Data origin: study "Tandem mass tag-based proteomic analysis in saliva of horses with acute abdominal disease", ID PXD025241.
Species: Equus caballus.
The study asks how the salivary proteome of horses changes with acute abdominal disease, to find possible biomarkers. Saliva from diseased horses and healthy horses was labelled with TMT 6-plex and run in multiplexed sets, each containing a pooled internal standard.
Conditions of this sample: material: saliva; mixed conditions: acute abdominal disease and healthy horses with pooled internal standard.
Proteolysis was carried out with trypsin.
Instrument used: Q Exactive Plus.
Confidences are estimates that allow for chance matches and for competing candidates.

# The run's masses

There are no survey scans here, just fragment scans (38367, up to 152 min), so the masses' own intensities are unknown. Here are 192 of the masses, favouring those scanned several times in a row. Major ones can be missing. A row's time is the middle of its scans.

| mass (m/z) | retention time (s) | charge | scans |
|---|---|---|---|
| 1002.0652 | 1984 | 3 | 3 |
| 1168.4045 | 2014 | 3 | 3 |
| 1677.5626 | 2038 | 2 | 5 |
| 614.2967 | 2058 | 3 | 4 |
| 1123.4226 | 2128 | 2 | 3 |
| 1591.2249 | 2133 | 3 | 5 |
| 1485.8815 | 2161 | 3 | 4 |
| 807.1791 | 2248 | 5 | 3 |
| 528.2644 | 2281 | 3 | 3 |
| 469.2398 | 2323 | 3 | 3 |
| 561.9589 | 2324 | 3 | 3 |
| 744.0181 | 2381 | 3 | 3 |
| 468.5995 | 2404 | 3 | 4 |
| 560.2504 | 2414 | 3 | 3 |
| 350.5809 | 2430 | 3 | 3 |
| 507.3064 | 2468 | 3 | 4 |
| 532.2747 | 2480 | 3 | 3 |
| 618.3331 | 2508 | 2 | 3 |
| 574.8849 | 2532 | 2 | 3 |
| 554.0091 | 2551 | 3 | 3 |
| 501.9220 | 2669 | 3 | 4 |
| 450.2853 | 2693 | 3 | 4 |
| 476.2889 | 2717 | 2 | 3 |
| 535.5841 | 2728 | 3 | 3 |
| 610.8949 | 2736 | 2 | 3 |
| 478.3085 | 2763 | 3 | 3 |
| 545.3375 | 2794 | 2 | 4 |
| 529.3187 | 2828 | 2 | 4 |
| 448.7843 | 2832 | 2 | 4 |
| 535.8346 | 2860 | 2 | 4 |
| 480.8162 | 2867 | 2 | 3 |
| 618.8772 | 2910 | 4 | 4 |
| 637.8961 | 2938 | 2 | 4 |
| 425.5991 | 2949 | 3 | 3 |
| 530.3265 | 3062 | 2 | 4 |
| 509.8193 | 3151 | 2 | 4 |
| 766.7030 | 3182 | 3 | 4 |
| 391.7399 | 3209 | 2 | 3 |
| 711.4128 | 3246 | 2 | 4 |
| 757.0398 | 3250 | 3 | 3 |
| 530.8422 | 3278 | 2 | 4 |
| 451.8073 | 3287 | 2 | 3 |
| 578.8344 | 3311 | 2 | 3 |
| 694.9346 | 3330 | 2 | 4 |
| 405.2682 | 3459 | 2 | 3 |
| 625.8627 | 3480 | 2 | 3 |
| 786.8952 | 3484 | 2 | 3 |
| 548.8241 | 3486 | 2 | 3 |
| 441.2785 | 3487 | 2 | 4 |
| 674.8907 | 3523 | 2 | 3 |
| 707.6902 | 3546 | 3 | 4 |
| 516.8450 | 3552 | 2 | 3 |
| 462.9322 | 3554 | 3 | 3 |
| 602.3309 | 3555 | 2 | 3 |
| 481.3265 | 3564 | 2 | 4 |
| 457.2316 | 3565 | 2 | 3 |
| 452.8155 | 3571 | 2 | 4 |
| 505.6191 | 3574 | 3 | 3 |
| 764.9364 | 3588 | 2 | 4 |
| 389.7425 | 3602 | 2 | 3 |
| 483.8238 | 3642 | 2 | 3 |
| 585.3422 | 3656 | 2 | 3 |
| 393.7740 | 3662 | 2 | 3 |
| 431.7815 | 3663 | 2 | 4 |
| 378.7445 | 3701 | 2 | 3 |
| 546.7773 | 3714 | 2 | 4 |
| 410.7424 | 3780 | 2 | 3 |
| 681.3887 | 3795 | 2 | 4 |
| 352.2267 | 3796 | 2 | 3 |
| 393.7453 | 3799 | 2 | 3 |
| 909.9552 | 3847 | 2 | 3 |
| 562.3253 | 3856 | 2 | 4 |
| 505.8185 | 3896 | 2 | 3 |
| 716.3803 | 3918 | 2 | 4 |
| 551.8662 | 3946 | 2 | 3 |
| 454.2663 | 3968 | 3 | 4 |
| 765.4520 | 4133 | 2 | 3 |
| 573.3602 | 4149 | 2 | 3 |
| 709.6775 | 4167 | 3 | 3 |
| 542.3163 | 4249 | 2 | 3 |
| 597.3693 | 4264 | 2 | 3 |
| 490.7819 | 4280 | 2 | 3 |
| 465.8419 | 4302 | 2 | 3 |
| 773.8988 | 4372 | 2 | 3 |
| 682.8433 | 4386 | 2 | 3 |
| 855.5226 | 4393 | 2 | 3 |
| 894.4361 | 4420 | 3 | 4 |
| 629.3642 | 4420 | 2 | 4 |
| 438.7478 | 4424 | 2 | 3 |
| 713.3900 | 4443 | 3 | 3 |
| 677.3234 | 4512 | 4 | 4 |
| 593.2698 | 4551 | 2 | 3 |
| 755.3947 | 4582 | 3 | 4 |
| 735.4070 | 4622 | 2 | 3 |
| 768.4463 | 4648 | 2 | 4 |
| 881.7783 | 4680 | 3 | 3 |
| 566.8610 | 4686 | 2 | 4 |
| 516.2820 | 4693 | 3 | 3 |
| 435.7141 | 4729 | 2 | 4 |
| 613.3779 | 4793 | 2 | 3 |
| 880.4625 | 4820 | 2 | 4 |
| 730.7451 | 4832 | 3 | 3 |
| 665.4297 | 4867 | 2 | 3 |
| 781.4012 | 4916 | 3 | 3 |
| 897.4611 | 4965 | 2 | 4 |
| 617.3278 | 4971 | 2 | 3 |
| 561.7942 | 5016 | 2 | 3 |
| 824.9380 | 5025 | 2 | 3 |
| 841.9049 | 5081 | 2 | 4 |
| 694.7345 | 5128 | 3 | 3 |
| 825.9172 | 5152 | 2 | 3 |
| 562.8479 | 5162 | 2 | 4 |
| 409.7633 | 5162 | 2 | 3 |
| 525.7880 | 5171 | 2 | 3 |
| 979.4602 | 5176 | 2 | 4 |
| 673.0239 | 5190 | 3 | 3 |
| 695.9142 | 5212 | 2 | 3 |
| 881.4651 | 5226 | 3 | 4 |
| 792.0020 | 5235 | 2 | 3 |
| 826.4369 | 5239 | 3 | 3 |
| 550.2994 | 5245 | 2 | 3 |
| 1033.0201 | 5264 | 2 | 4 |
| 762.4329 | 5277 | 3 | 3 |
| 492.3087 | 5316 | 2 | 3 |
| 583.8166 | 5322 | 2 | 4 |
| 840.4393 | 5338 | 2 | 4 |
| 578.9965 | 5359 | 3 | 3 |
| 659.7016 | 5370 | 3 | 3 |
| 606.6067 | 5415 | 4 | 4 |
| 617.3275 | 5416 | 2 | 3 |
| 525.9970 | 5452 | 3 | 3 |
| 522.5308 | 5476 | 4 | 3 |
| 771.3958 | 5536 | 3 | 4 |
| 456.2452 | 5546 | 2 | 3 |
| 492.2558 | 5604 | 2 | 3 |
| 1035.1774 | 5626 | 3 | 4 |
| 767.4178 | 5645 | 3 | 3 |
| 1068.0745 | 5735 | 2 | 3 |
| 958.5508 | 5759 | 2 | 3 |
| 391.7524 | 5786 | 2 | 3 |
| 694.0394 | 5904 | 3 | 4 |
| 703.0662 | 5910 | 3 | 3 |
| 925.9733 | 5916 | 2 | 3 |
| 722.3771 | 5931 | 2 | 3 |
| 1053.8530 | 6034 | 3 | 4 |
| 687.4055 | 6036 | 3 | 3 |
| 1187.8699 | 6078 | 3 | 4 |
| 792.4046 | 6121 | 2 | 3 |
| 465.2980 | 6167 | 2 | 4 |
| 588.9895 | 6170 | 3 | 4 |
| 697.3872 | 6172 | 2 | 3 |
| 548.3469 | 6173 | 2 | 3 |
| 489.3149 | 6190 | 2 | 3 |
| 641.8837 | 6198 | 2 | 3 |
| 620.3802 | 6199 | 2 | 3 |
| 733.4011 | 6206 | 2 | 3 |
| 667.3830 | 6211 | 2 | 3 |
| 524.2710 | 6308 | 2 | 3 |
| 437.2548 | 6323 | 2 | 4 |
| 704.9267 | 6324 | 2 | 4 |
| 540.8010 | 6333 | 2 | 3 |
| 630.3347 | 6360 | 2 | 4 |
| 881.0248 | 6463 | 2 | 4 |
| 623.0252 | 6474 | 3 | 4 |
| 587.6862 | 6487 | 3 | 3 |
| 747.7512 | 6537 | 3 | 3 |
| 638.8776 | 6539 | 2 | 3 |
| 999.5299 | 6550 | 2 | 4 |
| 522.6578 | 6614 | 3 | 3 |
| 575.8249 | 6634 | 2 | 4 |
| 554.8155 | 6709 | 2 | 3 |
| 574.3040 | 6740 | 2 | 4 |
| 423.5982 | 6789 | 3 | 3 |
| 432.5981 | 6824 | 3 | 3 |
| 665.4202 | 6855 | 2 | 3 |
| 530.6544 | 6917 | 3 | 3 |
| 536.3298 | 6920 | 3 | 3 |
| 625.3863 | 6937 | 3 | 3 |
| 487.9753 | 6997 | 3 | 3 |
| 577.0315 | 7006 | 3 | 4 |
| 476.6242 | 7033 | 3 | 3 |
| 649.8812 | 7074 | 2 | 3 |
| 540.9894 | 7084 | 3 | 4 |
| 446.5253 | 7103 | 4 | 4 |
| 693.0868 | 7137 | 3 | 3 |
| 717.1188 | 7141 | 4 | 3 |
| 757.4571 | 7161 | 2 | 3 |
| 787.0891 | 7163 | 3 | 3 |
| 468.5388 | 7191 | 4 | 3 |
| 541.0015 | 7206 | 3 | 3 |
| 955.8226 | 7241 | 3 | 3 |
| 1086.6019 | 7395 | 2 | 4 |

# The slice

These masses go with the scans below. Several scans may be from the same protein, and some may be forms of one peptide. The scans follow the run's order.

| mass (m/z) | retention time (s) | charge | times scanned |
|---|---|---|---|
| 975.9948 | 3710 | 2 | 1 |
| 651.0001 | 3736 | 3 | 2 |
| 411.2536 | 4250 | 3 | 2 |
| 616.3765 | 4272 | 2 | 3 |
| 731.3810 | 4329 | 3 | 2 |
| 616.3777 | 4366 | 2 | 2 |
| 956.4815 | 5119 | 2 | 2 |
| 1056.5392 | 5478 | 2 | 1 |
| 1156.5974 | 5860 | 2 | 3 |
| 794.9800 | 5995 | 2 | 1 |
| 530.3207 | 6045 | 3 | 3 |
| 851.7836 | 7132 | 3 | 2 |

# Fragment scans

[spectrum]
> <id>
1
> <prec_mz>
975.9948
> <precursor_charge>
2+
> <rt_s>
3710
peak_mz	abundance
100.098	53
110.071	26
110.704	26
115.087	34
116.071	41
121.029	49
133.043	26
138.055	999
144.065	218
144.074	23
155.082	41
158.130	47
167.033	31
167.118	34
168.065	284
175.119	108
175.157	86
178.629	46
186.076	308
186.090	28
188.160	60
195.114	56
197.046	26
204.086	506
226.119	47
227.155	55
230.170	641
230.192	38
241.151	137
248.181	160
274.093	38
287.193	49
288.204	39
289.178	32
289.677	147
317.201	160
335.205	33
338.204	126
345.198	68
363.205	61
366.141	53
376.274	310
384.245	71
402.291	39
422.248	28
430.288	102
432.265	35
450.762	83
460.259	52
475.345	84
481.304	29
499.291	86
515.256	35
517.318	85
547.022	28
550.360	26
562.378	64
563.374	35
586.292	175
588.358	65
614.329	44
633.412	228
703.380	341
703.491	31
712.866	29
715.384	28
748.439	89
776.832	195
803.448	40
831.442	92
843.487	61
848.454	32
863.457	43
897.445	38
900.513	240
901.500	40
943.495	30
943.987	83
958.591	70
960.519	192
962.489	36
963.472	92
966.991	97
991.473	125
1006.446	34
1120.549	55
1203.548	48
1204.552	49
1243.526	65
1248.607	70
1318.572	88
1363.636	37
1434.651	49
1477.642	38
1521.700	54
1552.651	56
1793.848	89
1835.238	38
Fragment assignments:
immonium C(cam)	133.043
intact tag	230.170
b1	317.201
y1	376.274
a2	402.291
b2	430.288
y2	475.345
b3	517.318
y3	562.378
b4	588.358
y4	633.412
b5	703.380
y5	748.439
a6	803.448
b6	831.442
y6	863.457
y7-NH3	943.495
y7	960.519
a7	963.472
prec-H2O++	966.991
b7	991.473
y8	1120.549
b9	1203.548
b9 13C	1204.552
y9	1248.607
b10	1318.572
y10	1363.636
y12	1521.700
Best hit: (+229.16)-SLSADQC(+57.02)PDDASVK(+229.16) [0.99]

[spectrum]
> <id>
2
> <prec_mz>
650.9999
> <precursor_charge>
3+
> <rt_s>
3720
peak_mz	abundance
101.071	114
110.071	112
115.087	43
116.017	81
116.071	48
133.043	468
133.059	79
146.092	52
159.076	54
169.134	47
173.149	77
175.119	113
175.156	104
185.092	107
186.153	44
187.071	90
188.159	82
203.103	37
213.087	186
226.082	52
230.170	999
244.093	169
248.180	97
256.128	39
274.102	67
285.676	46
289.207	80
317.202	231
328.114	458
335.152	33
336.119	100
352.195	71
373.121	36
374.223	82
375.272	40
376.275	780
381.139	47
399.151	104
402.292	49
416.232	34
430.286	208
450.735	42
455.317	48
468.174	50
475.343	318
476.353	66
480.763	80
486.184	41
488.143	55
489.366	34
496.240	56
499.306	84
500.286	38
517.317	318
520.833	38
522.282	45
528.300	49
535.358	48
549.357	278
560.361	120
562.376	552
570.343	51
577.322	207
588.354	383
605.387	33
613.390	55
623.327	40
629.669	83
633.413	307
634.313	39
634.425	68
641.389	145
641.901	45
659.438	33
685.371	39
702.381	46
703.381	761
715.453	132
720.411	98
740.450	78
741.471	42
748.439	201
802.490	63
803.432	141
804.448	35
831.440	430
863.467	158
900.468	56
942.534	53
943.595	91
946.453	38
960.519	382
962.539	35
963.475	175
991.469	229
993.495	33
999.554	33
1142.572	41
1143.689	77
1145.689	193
The same neutral mass as scan 1, at another charge and at about the same time. The peaks in common include that scan's b7, y1, y2, y3, y4, y5, y6 and y7.
Fragment assignments:
immonium Q	101.071
immonium C(cam)	133.043
int. SA	159.076
int. PD-CO	185.092
int. AD	187.071
int. PD	213.087
intact tag	230.170
int. DQ	244.093
int. SAD	274.102
a1	289.207
b1	317.202
int. PDD	328.114
y1	376.275
int. PDDA	399.151
a2	402.292
b2	430.286
y2	475.343
y7++	480.763
int. PDDAS	486.184
int. C(+57.02)PDD	488.143
b3-H2O	499.306
b3	517.317
a4	560.361
y3	562.376
b4-H2O	570.343
b4	588.354
y4	633.413
b5-H2O	685.371
b5	703.381
y5	748.439
b6	831.440
y6	863.467
y7	960.519
a7	963.475
b7	991.469
Best hit: (+229.16)-SLSADQC(+57.02)PDDASVK(+229.16) [0.99]

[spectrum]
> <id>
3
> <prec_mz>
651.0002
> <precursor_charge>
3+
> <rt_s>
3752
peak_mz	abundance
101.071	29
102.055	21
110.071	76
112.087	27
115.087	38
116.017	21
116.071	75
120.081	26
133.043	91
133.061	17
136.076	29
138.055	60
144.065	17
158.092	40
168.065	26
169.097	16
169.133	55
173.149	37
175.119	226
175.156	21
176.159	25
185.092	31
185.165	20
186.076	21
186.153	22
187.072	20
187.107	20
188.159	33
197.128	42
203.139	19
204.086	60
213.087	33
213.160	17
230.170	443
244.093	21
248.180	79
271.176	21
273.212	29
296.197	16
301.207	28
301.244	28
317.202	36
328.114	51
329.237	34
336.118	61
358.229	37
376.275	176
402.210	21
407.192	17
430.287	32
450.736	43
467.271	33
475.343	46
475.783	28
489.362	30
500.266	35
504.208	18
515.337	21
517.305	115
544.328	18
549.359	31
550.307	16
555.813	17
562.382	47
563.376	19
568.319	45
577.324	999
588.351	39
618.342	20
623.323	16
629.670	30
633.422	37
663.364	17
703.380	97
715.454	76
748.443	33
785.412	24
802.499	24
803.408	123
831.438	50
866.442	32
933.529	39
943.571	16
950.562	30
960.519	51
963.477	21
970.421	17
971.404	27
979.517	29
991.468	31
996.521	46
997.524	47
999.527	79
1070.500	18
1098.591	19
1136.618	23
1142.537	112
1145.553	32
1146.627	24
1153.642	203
Same precursor as scan 2. Recurring here: scan 2's b6, b7, y1, y2, y3, y4, y5 and y7.
Fragment assignments:
immonium Q	101.071
immonium C(cam)	133.043
intact tag	230.170
b1	317.202
y1	376.275
b2	430.287
y2	475.343
y3	562.382
b4	588.351
y4	633.422
b5	703.380
y5	748.443
b6	831.438
y7	960.519
a7	963.477
b7	991.468
b8-H2O	1070.500
Best hit: (+229.16)-SLSADQC(+57.02)PDDASVK(+229.16) [0.90]

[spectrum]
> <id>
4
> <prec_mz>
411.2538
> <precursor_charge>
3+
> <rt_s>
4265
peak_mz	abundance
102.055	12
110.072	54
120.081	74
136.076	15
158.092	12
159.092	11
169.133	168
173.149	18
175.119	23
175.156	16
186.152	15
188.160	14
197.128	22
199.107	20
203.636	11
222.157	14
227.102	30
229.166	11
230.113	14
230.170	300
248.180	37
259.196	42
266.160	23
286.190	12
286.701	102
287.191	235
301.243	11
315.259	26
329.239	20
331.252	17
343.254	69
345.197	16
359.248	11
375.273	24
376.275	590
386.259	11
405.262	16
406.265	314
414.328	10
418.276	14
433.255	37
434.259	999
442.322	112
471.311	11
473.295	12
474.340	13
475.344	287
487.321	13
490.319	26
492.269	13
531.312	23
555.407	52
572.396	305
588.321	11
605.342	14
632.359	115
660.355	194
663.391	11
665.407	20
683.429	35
Fragment assignments:
immonium E	102.055
immonium F	120.081
int. PV-CO	169.133
int. PV	197.128
int. PE-CO	199.107
int. PE	227.102
intact tag	230.170
a1	259.196
y3++	286.701
b1	287.191
y1-NH3	359.248
y1	376.275
a2	406.265
b2	434.259
y2	475.344
b3	531.312
y3	572.396
a4	632.359
b4	660.355
y4-H2O	683.429
Best hit: (+229.16)-GFPEPVK(+229.16) [0.99]

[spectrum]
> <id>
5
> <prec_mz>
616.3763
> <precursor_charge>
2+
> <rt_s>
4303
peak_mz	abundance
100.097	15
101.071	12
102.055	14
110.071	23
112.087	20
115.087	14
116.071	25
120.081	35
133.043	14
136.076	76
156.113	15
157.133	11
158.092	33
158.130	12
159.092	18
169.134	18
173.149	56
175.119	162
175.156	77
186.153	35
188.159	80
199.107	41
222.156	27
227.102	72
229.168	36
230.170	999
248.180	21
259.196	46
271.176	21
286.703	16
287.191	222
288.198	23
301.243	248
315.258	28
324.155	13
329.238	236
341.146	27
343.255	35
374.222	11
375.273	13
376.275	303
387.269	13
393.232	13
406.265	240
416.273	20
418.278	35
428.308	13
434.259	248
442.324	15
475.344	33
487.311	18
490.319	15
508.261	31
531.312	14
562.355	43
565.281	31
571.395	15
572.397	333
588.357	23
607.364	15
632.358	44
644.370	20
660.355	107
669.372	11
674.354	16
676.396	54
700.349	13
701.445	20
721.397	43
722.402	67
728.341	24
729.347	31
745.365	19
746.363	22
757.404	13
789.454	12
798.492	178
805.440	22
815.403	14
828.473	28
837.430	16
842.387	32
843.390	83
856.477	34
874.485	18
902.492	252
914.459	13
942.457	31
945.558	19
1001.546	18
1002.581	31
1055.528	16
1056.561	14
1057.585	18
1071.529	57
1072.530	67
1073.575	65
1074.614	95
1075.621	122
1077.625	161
The same neutral mass as scan 4, in a different charge state. Recurring here: scan 4's b1, b2, b3, b4, y1, y2 and y3.
Fragment assignments:
immonium E	102.055
immonium F	120.081
intact tag	230.170
a1	259.196
b1	287.191
int. PEP	324.155
y1	376.275
a2	406.265
b2	434.259
y2	475.344
b3	531.312
y3	572.397
prec-H2O++	607.364
a4	632.358
b4	660.355
y4	701.445
b5	757.404
y5	798.492
b6	856.477
y6	945.558
Best hit: (+229.16)-GFPEPVK(+229.16) [0.99]

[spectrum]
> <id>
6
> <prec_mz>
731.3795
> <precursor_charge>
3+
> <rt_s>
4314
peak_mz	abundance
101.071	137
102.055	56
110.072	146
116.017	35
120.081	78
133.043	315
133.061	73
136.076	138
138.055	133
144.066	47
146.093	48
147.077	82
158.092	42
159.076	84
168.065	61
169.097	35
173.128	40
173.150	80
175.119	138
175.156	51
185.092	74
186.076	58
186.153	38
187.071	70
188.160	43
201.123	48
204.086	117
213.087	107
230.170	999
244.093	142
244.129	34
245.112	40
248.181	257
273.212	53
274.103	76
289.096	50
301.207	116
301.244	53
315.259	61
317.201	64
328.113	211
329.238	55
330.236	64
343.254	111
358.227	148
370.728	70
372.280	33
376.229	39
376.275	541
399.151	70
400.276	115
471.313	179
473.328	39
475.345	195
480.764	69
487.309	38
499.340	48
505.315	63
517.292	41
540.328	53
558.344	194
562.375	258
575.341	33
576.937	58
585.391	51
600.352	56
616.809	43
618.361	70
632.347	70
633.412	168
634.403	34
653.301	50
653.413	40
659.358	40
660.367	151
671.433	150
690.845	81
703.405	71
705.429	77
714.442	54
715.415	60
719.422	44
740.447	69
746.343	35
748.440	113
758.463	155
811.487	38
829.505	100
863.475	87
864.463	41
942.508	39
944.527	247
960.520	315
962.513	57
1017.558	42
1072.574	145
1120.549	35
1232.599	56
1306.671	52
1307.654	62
Compared with scan 3, the neutral mass is about 241.14 Da heavier. Shared peaks include scan 3's y1, y2, y3, y4, y5 and y7. Moved by the same mass: scan 3's b1 to 558.344 (b3 here), b2 to 671.433 (b4 here), b4 to 829.505 (b6 here), b5 to 944.527 (b7 here), b6 to 1072.574 (b8 here).
Fragment assignments:
immonium Q	101.071
immonium C(cam)	133.043
intact tag	230.170
int. SAD	274.103
int. PDD	328.113
a1	330.236
b1	358.227
y1	376.275
int. PDDA	399.151
b2	471.313
y2	475.345
y7++	480.764
b3-H2O	540.328
b3	558.344
y3	562.375
y4	633.412
b4-H2O	653.413
b4	671.433
b5-H2O	740.447
y5	748.440
b5	758.463
b6-H2O	811.487
b6	829.505
y6	863.475
y7-H2O	942.508
b7	944.527
y7	960.520
b8	1072.574
y8	1120.549
b9	1232.599
Best hit: (+229.16)-QLSLSADQC(+57.02)PDDASVK(+229.16) [0.99]

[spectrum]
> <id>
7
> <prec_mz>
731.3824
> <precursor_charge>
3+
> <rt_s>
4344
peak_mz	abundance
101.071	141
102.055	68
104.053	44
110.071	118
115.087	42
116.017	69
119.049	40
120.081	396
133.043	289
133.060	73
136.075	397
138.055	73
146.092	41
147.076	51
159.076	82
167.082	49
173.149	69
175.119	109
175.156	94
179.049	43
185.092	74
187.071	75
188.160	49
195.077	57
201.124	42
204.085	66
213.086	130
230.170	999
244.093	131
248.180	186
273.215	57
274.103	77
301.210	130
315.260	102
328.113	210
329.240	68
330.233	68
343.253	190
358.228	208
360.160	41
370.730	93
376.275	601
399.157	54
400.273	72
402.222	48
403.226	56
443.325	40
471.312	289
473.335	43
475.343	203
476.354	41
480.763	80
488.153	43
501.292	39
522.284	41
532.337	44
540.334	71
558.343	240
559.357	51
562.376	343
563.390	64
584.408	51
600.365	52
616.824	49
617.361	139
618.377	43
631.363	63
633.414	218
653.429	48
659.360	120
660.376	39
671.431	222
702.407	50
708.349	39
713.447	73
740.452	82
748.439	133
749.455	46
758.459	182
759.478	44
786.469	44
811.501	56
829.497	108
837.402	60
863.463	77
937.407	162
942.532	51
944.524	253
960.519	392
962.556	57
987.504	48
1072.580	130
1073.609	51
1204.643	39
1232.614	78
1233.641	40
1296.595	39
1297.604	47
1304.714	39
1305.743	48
The same precursor as scan 6. Recurring here: that scan's y1, y2, y3, y4, y5, y6, y7 and y7++.
Fragment assignments:
immonium Q	101.071
immonium C(cam)	133.043
intact tag	230.170
int. SAD	274.103
int. PDD	328.113
a1	330.233
b1	358.228
y1	376.275
b2	471.312
y2	475.343
y7++	480.763
b3-H2O	540.334
b3	558.343
y3	562.376
y4	633.414
b4	671.431
b5-H2O	740.452
y5	748.439
b5	758.459
b6	829.497
y6	863.463
b7	944.524
y7	960.519
b8	1072.580
b9	1232.614
Best hit: (+229.16)-QLSLSADQC(+57.02)PDDASVK(+229.16) [0.99]

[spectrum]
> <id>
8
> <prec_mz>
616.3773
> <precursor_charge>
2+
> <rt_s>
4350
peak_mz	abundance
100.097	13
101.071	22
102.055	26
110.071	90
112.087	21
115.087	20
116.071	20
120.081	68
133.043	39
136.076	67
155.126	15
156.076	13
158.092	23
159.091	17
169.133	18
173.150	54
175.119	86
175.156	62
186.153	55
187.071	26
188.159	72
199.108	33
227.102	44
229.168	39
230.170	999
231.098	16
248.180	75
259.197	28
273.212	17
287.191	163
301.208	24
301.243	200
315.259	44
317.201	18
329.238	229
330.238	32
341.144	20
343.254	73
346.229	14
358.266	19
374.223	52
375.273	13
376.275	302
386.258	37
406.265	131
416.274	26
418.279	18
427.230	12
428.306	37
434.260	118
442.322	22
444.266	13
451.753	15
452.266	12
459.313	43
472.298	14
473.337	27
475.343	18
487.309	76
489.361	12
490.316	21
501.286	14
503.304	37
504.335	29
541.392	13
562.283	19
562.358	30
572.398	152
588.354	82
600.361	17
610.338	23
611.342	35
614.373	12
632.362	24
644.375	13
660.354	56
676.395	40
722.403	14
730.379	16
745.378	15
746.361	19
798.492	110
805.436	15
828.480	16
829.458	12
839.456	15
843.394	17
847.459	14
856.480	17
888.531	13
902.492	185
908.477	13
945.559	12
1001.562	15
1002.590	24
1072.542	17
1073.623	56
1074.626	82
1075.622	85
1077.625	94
The same neutral mass as scan 4, in a different charge state. The peaks in common include that scan's b1, b2, b4, y1, y2 and y3.
Fragment assignments:
immonium E	102.055
immonium F	120.081
intact tag	230.170
a1	259.197
b1	287.191
y1-H2O	358.266
y1	376.275
a2	406.265
b2	434.260
y2	475.343
y3	572.398
a4	632.362
b4	660.354
y5	798.492
a6	828.480
b6	856.480
y6	945.559
Best hit: (+229.16)-GFPEPVK(+229.16) [0.90]

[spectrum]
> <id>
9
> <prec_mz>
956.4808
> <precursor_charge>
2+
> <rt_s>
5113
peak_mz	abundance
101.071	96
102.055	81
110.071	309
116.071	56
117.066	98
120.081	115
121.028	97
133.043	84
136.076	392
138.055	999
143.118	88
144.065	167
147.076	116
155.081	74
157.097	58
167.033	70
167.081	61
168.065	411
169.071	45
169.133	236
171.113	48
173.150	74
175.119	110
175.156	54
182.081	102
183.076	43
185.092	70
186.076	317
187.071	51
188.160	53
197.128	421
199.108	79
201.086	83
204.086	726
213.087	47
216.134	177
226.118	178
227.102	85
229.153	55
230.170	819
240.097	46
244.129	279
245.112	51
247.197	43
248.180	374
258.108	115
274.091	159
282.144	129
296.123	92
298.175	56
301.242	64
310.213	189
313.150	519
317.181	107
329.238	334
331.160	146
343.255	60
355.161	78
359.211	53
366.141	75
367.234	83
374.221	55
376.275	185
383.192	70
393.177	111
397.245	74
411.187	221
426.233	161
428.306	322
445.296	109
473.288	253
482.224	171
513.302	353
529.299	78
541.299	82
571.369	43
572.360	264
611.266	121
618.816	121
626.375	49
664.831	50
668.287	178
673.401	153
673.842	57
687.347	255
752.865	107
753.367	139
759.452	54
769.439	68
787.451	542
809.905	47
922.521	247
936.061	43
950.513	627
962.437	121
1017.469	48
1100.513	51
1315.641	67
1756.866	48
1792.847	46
Fragment assignments:
immonium E	102.055
immonium Y	136.076
y1	182.081
intact tag	230.170
b2	374.221
a3	445.296
b3	473.288
b4	572.360
b5	673.401
a6	759.452
b6-H2O	769.439
b6	787.451
a7	922.521
b7	950.513
y9	962.437
Best hit: (+229.16)-SGVVTNYPPSEAEGLY [0.70] / anything else [0.30]

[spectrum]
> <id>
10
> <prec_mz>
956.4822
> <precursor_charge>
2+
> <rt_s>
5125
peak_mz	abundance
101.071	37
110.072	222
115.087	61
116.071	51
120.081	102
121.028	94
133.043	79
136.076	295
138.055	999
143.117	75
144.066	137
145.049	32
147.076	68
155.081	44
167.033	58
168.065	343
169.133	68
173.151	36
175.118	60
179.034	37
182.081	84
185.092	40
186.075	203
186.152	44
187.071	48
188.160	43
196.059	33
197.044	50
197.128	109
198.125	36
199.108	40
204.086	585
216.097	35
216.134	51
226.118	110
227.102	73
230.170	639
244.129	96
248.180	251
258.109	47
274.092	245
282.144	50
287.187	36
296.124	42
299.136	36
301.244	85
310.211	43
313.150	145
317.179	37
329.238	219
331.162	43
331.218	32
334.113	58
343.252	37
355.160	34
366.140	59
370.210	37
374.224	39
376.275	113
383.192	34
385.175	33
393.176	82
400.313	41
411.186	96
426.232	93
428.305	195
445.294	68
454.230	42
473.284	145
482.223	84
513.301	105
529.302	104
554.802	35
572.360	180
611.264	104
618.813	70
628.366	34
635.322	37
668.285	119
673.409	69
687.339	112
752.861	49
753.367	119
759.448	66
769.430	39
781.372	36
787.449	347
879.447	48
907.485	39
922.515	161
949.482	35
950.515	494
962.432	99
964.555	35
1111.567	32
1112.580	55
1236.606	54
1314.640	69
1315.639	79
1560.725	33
Fragment assignments:
immonium Y	136.076
y1	182.081
intact tag	230.170
b2	374.224
a3	445.294
b4	572.360
b5	673.409
b6-H2O	769.430
b6	787.449
a7	922.515
b7	950.515
Best hit: (+229.16)-SGVVTNYPPSEAEGLY [0.75] / anything else [0.25]

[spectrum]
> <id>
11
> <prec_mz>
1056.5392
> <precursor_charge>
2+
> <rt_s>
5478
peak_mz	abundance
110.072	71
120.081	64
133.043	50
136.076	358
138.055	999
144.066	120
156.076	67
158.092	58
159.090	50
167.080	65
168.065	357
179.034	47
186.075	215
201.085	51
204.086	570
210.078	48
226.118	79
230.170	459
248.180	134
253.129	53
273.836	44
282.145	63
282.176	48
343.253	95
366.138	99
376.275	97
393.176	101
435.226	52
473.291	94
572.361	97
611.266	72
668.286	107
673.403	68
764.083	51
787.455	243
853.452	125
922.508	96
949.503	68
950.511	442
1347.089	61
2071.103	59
Fragment assignments:
immonium Y	136.076
intact tag	230.170
int. PPS	282.145
int. GLYT	435.226
b3	473.291
b4	572.361
int. PPSEAE	611.266
b5	673.403
b6	787.455
b7	950.511
Best hit: (+229.16)-SGVVTNYPPSEAEGLYTV [0.70] / anything else [0.30]

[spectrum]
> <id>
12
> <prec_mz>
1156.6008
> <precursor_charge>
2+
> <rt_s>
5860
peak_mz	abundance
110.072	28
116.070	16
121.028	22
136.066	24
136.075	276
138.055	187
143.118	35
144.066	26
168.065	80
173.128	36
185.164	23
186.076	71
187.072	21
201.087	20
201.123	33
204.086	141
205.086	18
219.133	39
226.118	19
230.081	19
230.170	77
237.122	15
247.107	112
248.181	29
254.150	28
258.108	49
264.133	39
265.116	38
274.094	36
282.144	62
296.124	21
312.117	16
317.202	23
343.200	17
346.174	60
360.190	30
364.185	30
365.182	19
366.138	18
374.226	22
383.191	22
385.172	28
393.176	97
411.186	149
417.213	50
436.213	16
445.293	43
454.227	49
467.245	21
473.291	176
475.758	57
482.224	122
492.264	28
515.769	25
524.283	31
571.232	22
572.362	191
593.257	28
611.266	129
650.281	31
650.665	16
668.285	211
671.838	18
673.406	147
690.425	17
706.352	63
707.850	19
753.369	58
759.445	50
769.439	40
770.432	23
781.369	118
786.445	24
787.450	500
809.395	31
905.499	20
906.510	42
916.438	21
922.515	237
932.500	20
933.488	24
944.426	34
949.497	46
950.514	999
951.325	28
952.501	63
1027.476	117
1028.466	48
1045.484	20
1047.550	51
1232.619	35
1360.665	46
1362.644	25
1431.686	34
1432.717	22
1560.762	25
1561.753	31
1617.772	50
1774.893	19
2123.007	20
Fragment assignments:
immonium Y	136.075
int. EG	187.072
int. EA	201.087
y2-H2O	201.123
y2	219.133
intact tag	230.170
int. YT-CO	237.122
int. YT-H2O	247.107
int. AEG	258.108
int. PPS-H2O	264.133
int. YT	265.116
int. PPS	282.144
b1	317.202
int. YTV-H2O	346.174
int. YTV	364.185
b2	374.226
int. PSEA	385.172
int. PPSE	411.186
a3	445.293
b3	473.291
int. PPSEA	482.224
int. PSEAEG	571.232
b4	572.362
int. PPSEAE	611.266
b5	673.406
b6-H2O	769.439
b6-NH3	770.432
b6	787.450
a7	922.515
b7-H2O	932.500
b7-NH3	933.488
b7	950.514
y9	952.501
b8	1047.550
b13	1560.762
b13 13C	1561.753
b14	1617.772
Best hit: (+229.16)-SGVVTNYPPSEAEGLYTVIS [0.99]

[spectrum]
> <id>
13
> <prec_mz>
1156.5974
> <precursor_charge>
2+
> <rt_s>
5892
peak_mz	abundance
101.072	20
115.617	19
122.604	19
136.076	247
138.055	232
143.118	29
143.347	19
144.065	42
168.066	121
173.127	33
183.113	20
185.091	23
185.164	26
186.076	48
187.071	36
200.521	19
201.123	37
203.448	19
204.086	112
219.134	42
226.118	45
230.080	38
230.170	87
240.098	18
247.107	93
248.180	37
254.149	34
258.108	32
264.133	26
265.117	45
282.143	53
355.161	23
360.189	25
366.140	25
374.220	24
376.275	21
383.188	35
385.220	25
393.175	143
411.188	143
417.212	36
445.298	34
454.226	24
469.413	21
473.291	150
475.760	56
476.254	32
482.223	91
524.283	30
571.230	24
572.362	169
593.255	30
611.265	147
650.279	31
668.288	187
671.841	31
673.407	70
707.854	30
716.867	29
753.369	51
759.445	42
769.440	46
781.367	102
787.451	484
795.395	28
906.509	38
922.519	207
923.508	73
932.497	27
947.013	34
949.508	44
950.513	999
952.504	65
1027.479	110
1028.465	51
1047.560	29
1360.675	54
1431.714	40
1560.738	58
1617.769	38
The same precursor as scan 12. Shared peaks include that scan's b4, b5, b6, b7, b8, b14, y2 and y9.
Fragment assignments:
immonium Y	136.076
int. PS	185.091
int. EG	187.071
y2-H2O	201.123
y2	219.134
intact tag	230.170
int. AEG-H2O	240.098
int. YT-H2O	247.107
int. AEG	258.108
int. PPS-H2O	264.133
int. YT	265.117
int. PPS	282.143
b2	374.220
int. PPSE	411.188
a3	445.298
b3	473.291
int. PPSEA	482.223
b4	572.362
int. PPSEAE	611.265
b5	673.407
b6-H2O	769.440
b6	787.451
a7	922.519
b7-H2O	932.497
b7	950.513
y9	952.504
b8	1047.560
b11	1360.675
b12	1431.714
b14	1617.769
Best hit: (+229.16)-SGVVTNYPPSEAEGLYTVIS [0.99]

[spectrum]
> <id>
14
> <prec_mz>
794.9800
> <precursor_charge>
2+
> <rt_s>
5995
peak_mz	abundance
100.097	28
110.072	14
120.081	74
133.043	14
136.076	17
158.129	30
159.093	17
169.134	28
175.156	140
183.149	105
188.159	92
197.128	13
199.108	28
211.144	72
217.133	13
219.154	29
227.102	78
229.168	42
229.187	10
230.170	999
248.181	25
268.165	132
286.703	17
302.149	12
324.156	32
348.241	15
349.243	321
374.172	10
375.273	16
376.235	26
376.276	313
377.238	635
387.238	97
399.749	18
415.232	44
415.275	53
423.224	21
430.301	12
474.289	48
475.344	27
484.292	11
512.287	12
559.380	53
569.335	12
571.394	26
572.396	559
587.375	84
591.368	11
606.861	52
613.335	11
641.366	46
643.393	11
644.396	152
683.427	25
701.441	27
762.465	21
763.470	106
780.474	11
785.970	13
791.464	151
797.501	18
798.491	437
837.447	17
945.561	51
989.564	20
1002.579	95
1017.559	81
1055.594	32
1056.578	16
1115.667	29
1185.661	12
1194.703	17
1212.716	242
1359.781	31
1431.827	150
Against scan 8, this peptide measures about 357.21 Da heavier. Shared peaks include scan 8's y1, y2, y3, y5 and y6. Shifted by that mass: that scan's b1 to 644.396 (b4 here), b2 to 791.464 (b5 here), b4 to 1017.559 (b7 here).
Fragment assignments:
immonium F	120.081
int. PV-CO	169.134
int. PL-CO	183.149
int. PV	197.128
int. PE-CO	199.108
int. PL	211.144
int. PE	227.102
intact tag	230.170
int. PLG	268.165
int. GFP	302.149
int. PEP	324.156
a1	349.243
int. FPE	374.172
y1	376.276
b1	377.238
y5++	399.749
int. PLGF	415.232
int. PEPV	423.224
b2	474.289
y2	475.344
int. PLGFP	512.287
a3	559.380
y3	572.396
b3	587.375
y9++	606.861
b4	644.396
y4-H2O	683.427
y4	701.441
a5	763.470
y5-H2O	780.474
prec-H2O++	785.970
b5	791.464
y5	798.491
y6	945.561
a7	989.564
y7	1002.579
b7	1017.559
y8	1115.667
y9-H2O	1194.703
y9	1212.716
Best hit: (+229.16)-FPLGFPEPVK(+229.16) [0.99]

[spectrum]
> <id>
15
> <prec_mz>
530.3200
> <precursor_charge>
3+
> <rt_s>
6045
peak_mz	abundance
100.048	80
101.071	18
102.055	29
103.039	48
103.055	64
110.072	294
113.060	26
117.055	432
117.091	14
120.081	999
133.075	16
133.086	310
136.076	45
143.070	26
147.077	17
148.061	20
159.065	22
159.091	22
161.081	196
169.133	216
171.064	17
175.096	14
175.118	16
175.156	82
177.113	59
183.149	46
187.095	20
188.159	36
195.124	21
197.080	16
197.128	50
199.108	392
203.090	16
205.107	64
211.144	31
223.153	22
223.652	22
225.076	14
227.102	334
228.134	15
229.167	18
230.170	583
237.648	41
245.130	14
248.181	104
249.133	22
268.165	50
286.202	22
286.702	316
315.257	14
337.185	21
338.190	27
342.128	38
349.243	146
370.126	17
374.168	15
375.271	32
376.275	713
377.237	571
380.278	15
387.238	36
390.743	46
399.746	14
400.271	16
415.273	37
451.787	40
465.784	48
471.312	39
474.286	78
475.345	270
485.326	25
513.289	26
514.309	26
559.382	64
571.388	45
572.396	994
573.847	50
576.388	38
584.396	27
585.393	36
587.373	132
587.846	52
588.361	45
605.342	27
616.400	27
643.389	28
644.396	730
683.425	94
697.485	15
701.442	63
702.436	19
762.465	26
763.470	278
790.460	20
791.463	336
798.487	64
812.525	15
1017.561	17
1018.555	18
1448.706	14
The same neutral mass as scan 14, in a different charge state. Recurring here: that scan's b5, b7, y1, y2, y3, y4, y5 and y5++.
Fragment assignments:
immonium E	102.055
immonium F	120.081
int. PV-CO	169.133
int. PL-CO	183.149
int. PV	197.128
int. PE-CO	199.108
int. PL	211.144
int. PE	227.102
intact tag	230.170
int. FP	245.130
int. PLG	268.165
y3++	286.702
a1	349.243
int. FPE	374.168
y1	376.275
b1	377.237
y5-H2O++	390.743
y5++	399.746
b2	474.286
y2	475.345
a3	559.382
y3	572.396
b3	587.373
a4	616.400
b4	644.396
y4-H2O	683.425
y4	701.442
a5	763.470
b5	791.463
y5	798.487
b7	1017.561
b7 13C	1018.555
Best hit: (+229.16)-FPLGFPEPVK(+229.16) [0.99]

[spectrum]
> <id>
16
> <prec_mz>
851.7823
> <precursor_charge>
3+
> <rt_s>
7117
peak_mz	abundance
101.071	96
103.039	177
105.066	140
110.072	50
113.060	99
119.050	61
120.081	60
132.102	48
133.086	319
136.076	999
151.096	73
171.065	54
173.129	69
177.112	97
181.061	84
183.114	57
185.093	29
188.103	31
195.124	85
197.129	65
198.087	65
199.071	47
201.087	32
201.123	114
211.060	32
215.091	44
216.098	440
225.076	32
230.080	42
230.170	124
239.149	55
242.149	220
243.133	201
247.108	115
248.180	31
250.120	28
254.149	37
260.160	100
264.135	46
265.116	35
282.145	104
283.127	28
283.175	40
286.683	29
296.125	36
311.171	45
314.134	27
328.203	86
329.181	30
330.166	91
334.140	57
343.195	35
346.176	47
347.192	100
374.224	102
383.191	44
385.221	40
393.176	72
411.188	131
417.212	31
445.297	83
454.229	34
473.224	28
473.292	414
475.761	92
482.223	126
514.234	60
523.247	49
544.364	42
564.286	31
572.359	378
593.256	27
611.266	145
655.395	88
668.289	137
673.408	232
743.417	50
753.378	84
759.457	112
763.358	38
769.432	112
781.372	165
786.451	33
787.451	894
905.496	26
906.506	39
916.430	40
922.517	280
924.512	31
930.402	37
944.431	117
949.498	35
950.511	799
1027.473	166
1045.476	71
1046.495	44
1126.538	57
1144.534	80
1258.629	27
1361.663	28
Against scan 12, the neutral mass is about 241.14 Da heavier. The peaks in common include that scan's b2, b3, b4, b5, b6 and b7.
Fragment assignments:
immonium Q	101.071
y1	132.102
immonium Y	136.076
int. VT-CO	173.129
int. VT-H2O	183.114
int. PS	185.093
int. TN-CO	188.103
int. TN-H2O	198.087
int. EA	201.087
int. VT	201.123
int. TN	216.098
intact tag	230.170
y2-H2O	242.149
y2-NH3	243.133
int. YT-H2O	247.108
y2	260.160
int. PPS-H2O	264.135
int. YT	265.116
int. PPS	282.145
int. PSE-H2O	296.125
int. PSE	314.134
y3-H2O	329.181
y3-NH3	330.166
y3	347.192
b2	374.224
int. PPSE	411.188
a3	445.297
b3	473.292
int. PPSEA	482.223
a4	544.364
b4	572.359
int. PPSEAE	611.266
b5-H2O	655.395
b5	673.408
a6	759.457
b6-H2O	769.432
b6	787.451
a7	922.517
b7	950.511
Best hit: (+229.16)-SGVVTNYPPSEAEGLYTVISQL [0.90]

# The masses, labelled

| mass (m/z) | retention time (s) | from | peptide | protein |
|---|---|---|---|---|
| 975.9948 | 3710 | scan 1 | (+229.16)-SLSADQC(+57.02)PDDASVK(+229.16) | Ig-like domain-containing protein (H9GZV1) |
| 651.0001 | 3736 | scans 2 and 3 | (+229.16)-SLSADQC(+57.02)PDDASVK(+229.16) | Ig-like domain-containing protein (H9GZV1) |
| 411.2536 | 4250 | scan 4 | (+229.16)-GFPEPVK(+229.16) | Ig-like domain-containing protein (H9GZV1) |
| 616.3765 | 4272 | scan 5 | (+229.16)-GFPEPVK(+229.16) | Ig-like domain-containing protein (H9GZV1) |
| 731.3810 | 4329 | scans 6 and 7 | (+229.16)-QLSLSADQC(+57.02)PDDASVK(+229.16) | Ig-like domain-containing protein (H9GZV1) |
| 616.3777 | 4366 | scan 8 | (+229.16)-GFPEPVK(+229.16) | Ig-like domain-containing protein (H9GZV1) |
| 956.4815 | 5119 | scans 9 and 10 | (+229.16)-SGVVTNYPPSEAEGLY (uncertain) | Ig-like domain-containing protein (H9GZV1), if the peptide is right |
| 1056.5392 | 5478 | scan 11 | (+229.16)-SGVVTNYPPSEAEGLYTV (uncertain) | Ig-like domain-containing protein (H9GZV1), if the peptide is right |
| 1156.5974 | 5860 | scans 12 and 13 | (+229.16)-SGVVTNYPPSEAEGLYTVIS | Ig-like domain-containing protein (H9GZV1) |
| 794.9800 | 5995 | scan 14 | (+229.16)-FPLGFPEPVK(+229.16) | Ig-like domain-containing protein (H9GZV1) |
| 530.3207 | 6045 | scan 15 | (+229.16)-FPLGFPEPVK(+229.16) | Ig-like domain-containing protein (H9GZV1) |
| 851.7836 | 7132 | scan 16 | (+229.16)-SGVVTNYPPSEAEGLYTVISQL | Ig-like domain-containing protein (H9GZV1) |

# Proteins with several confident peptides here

- Scans 1, 2, 3, 4, 5, 6, 7, 8, 12, 13, 14, 15 and 16: 6 peptides of Ig-like domain-containing protein (H9GZV1). These scans cover residues 48-57 and 63-98 of its 362 residues. Scans 9, 10 and 11 may belong here too.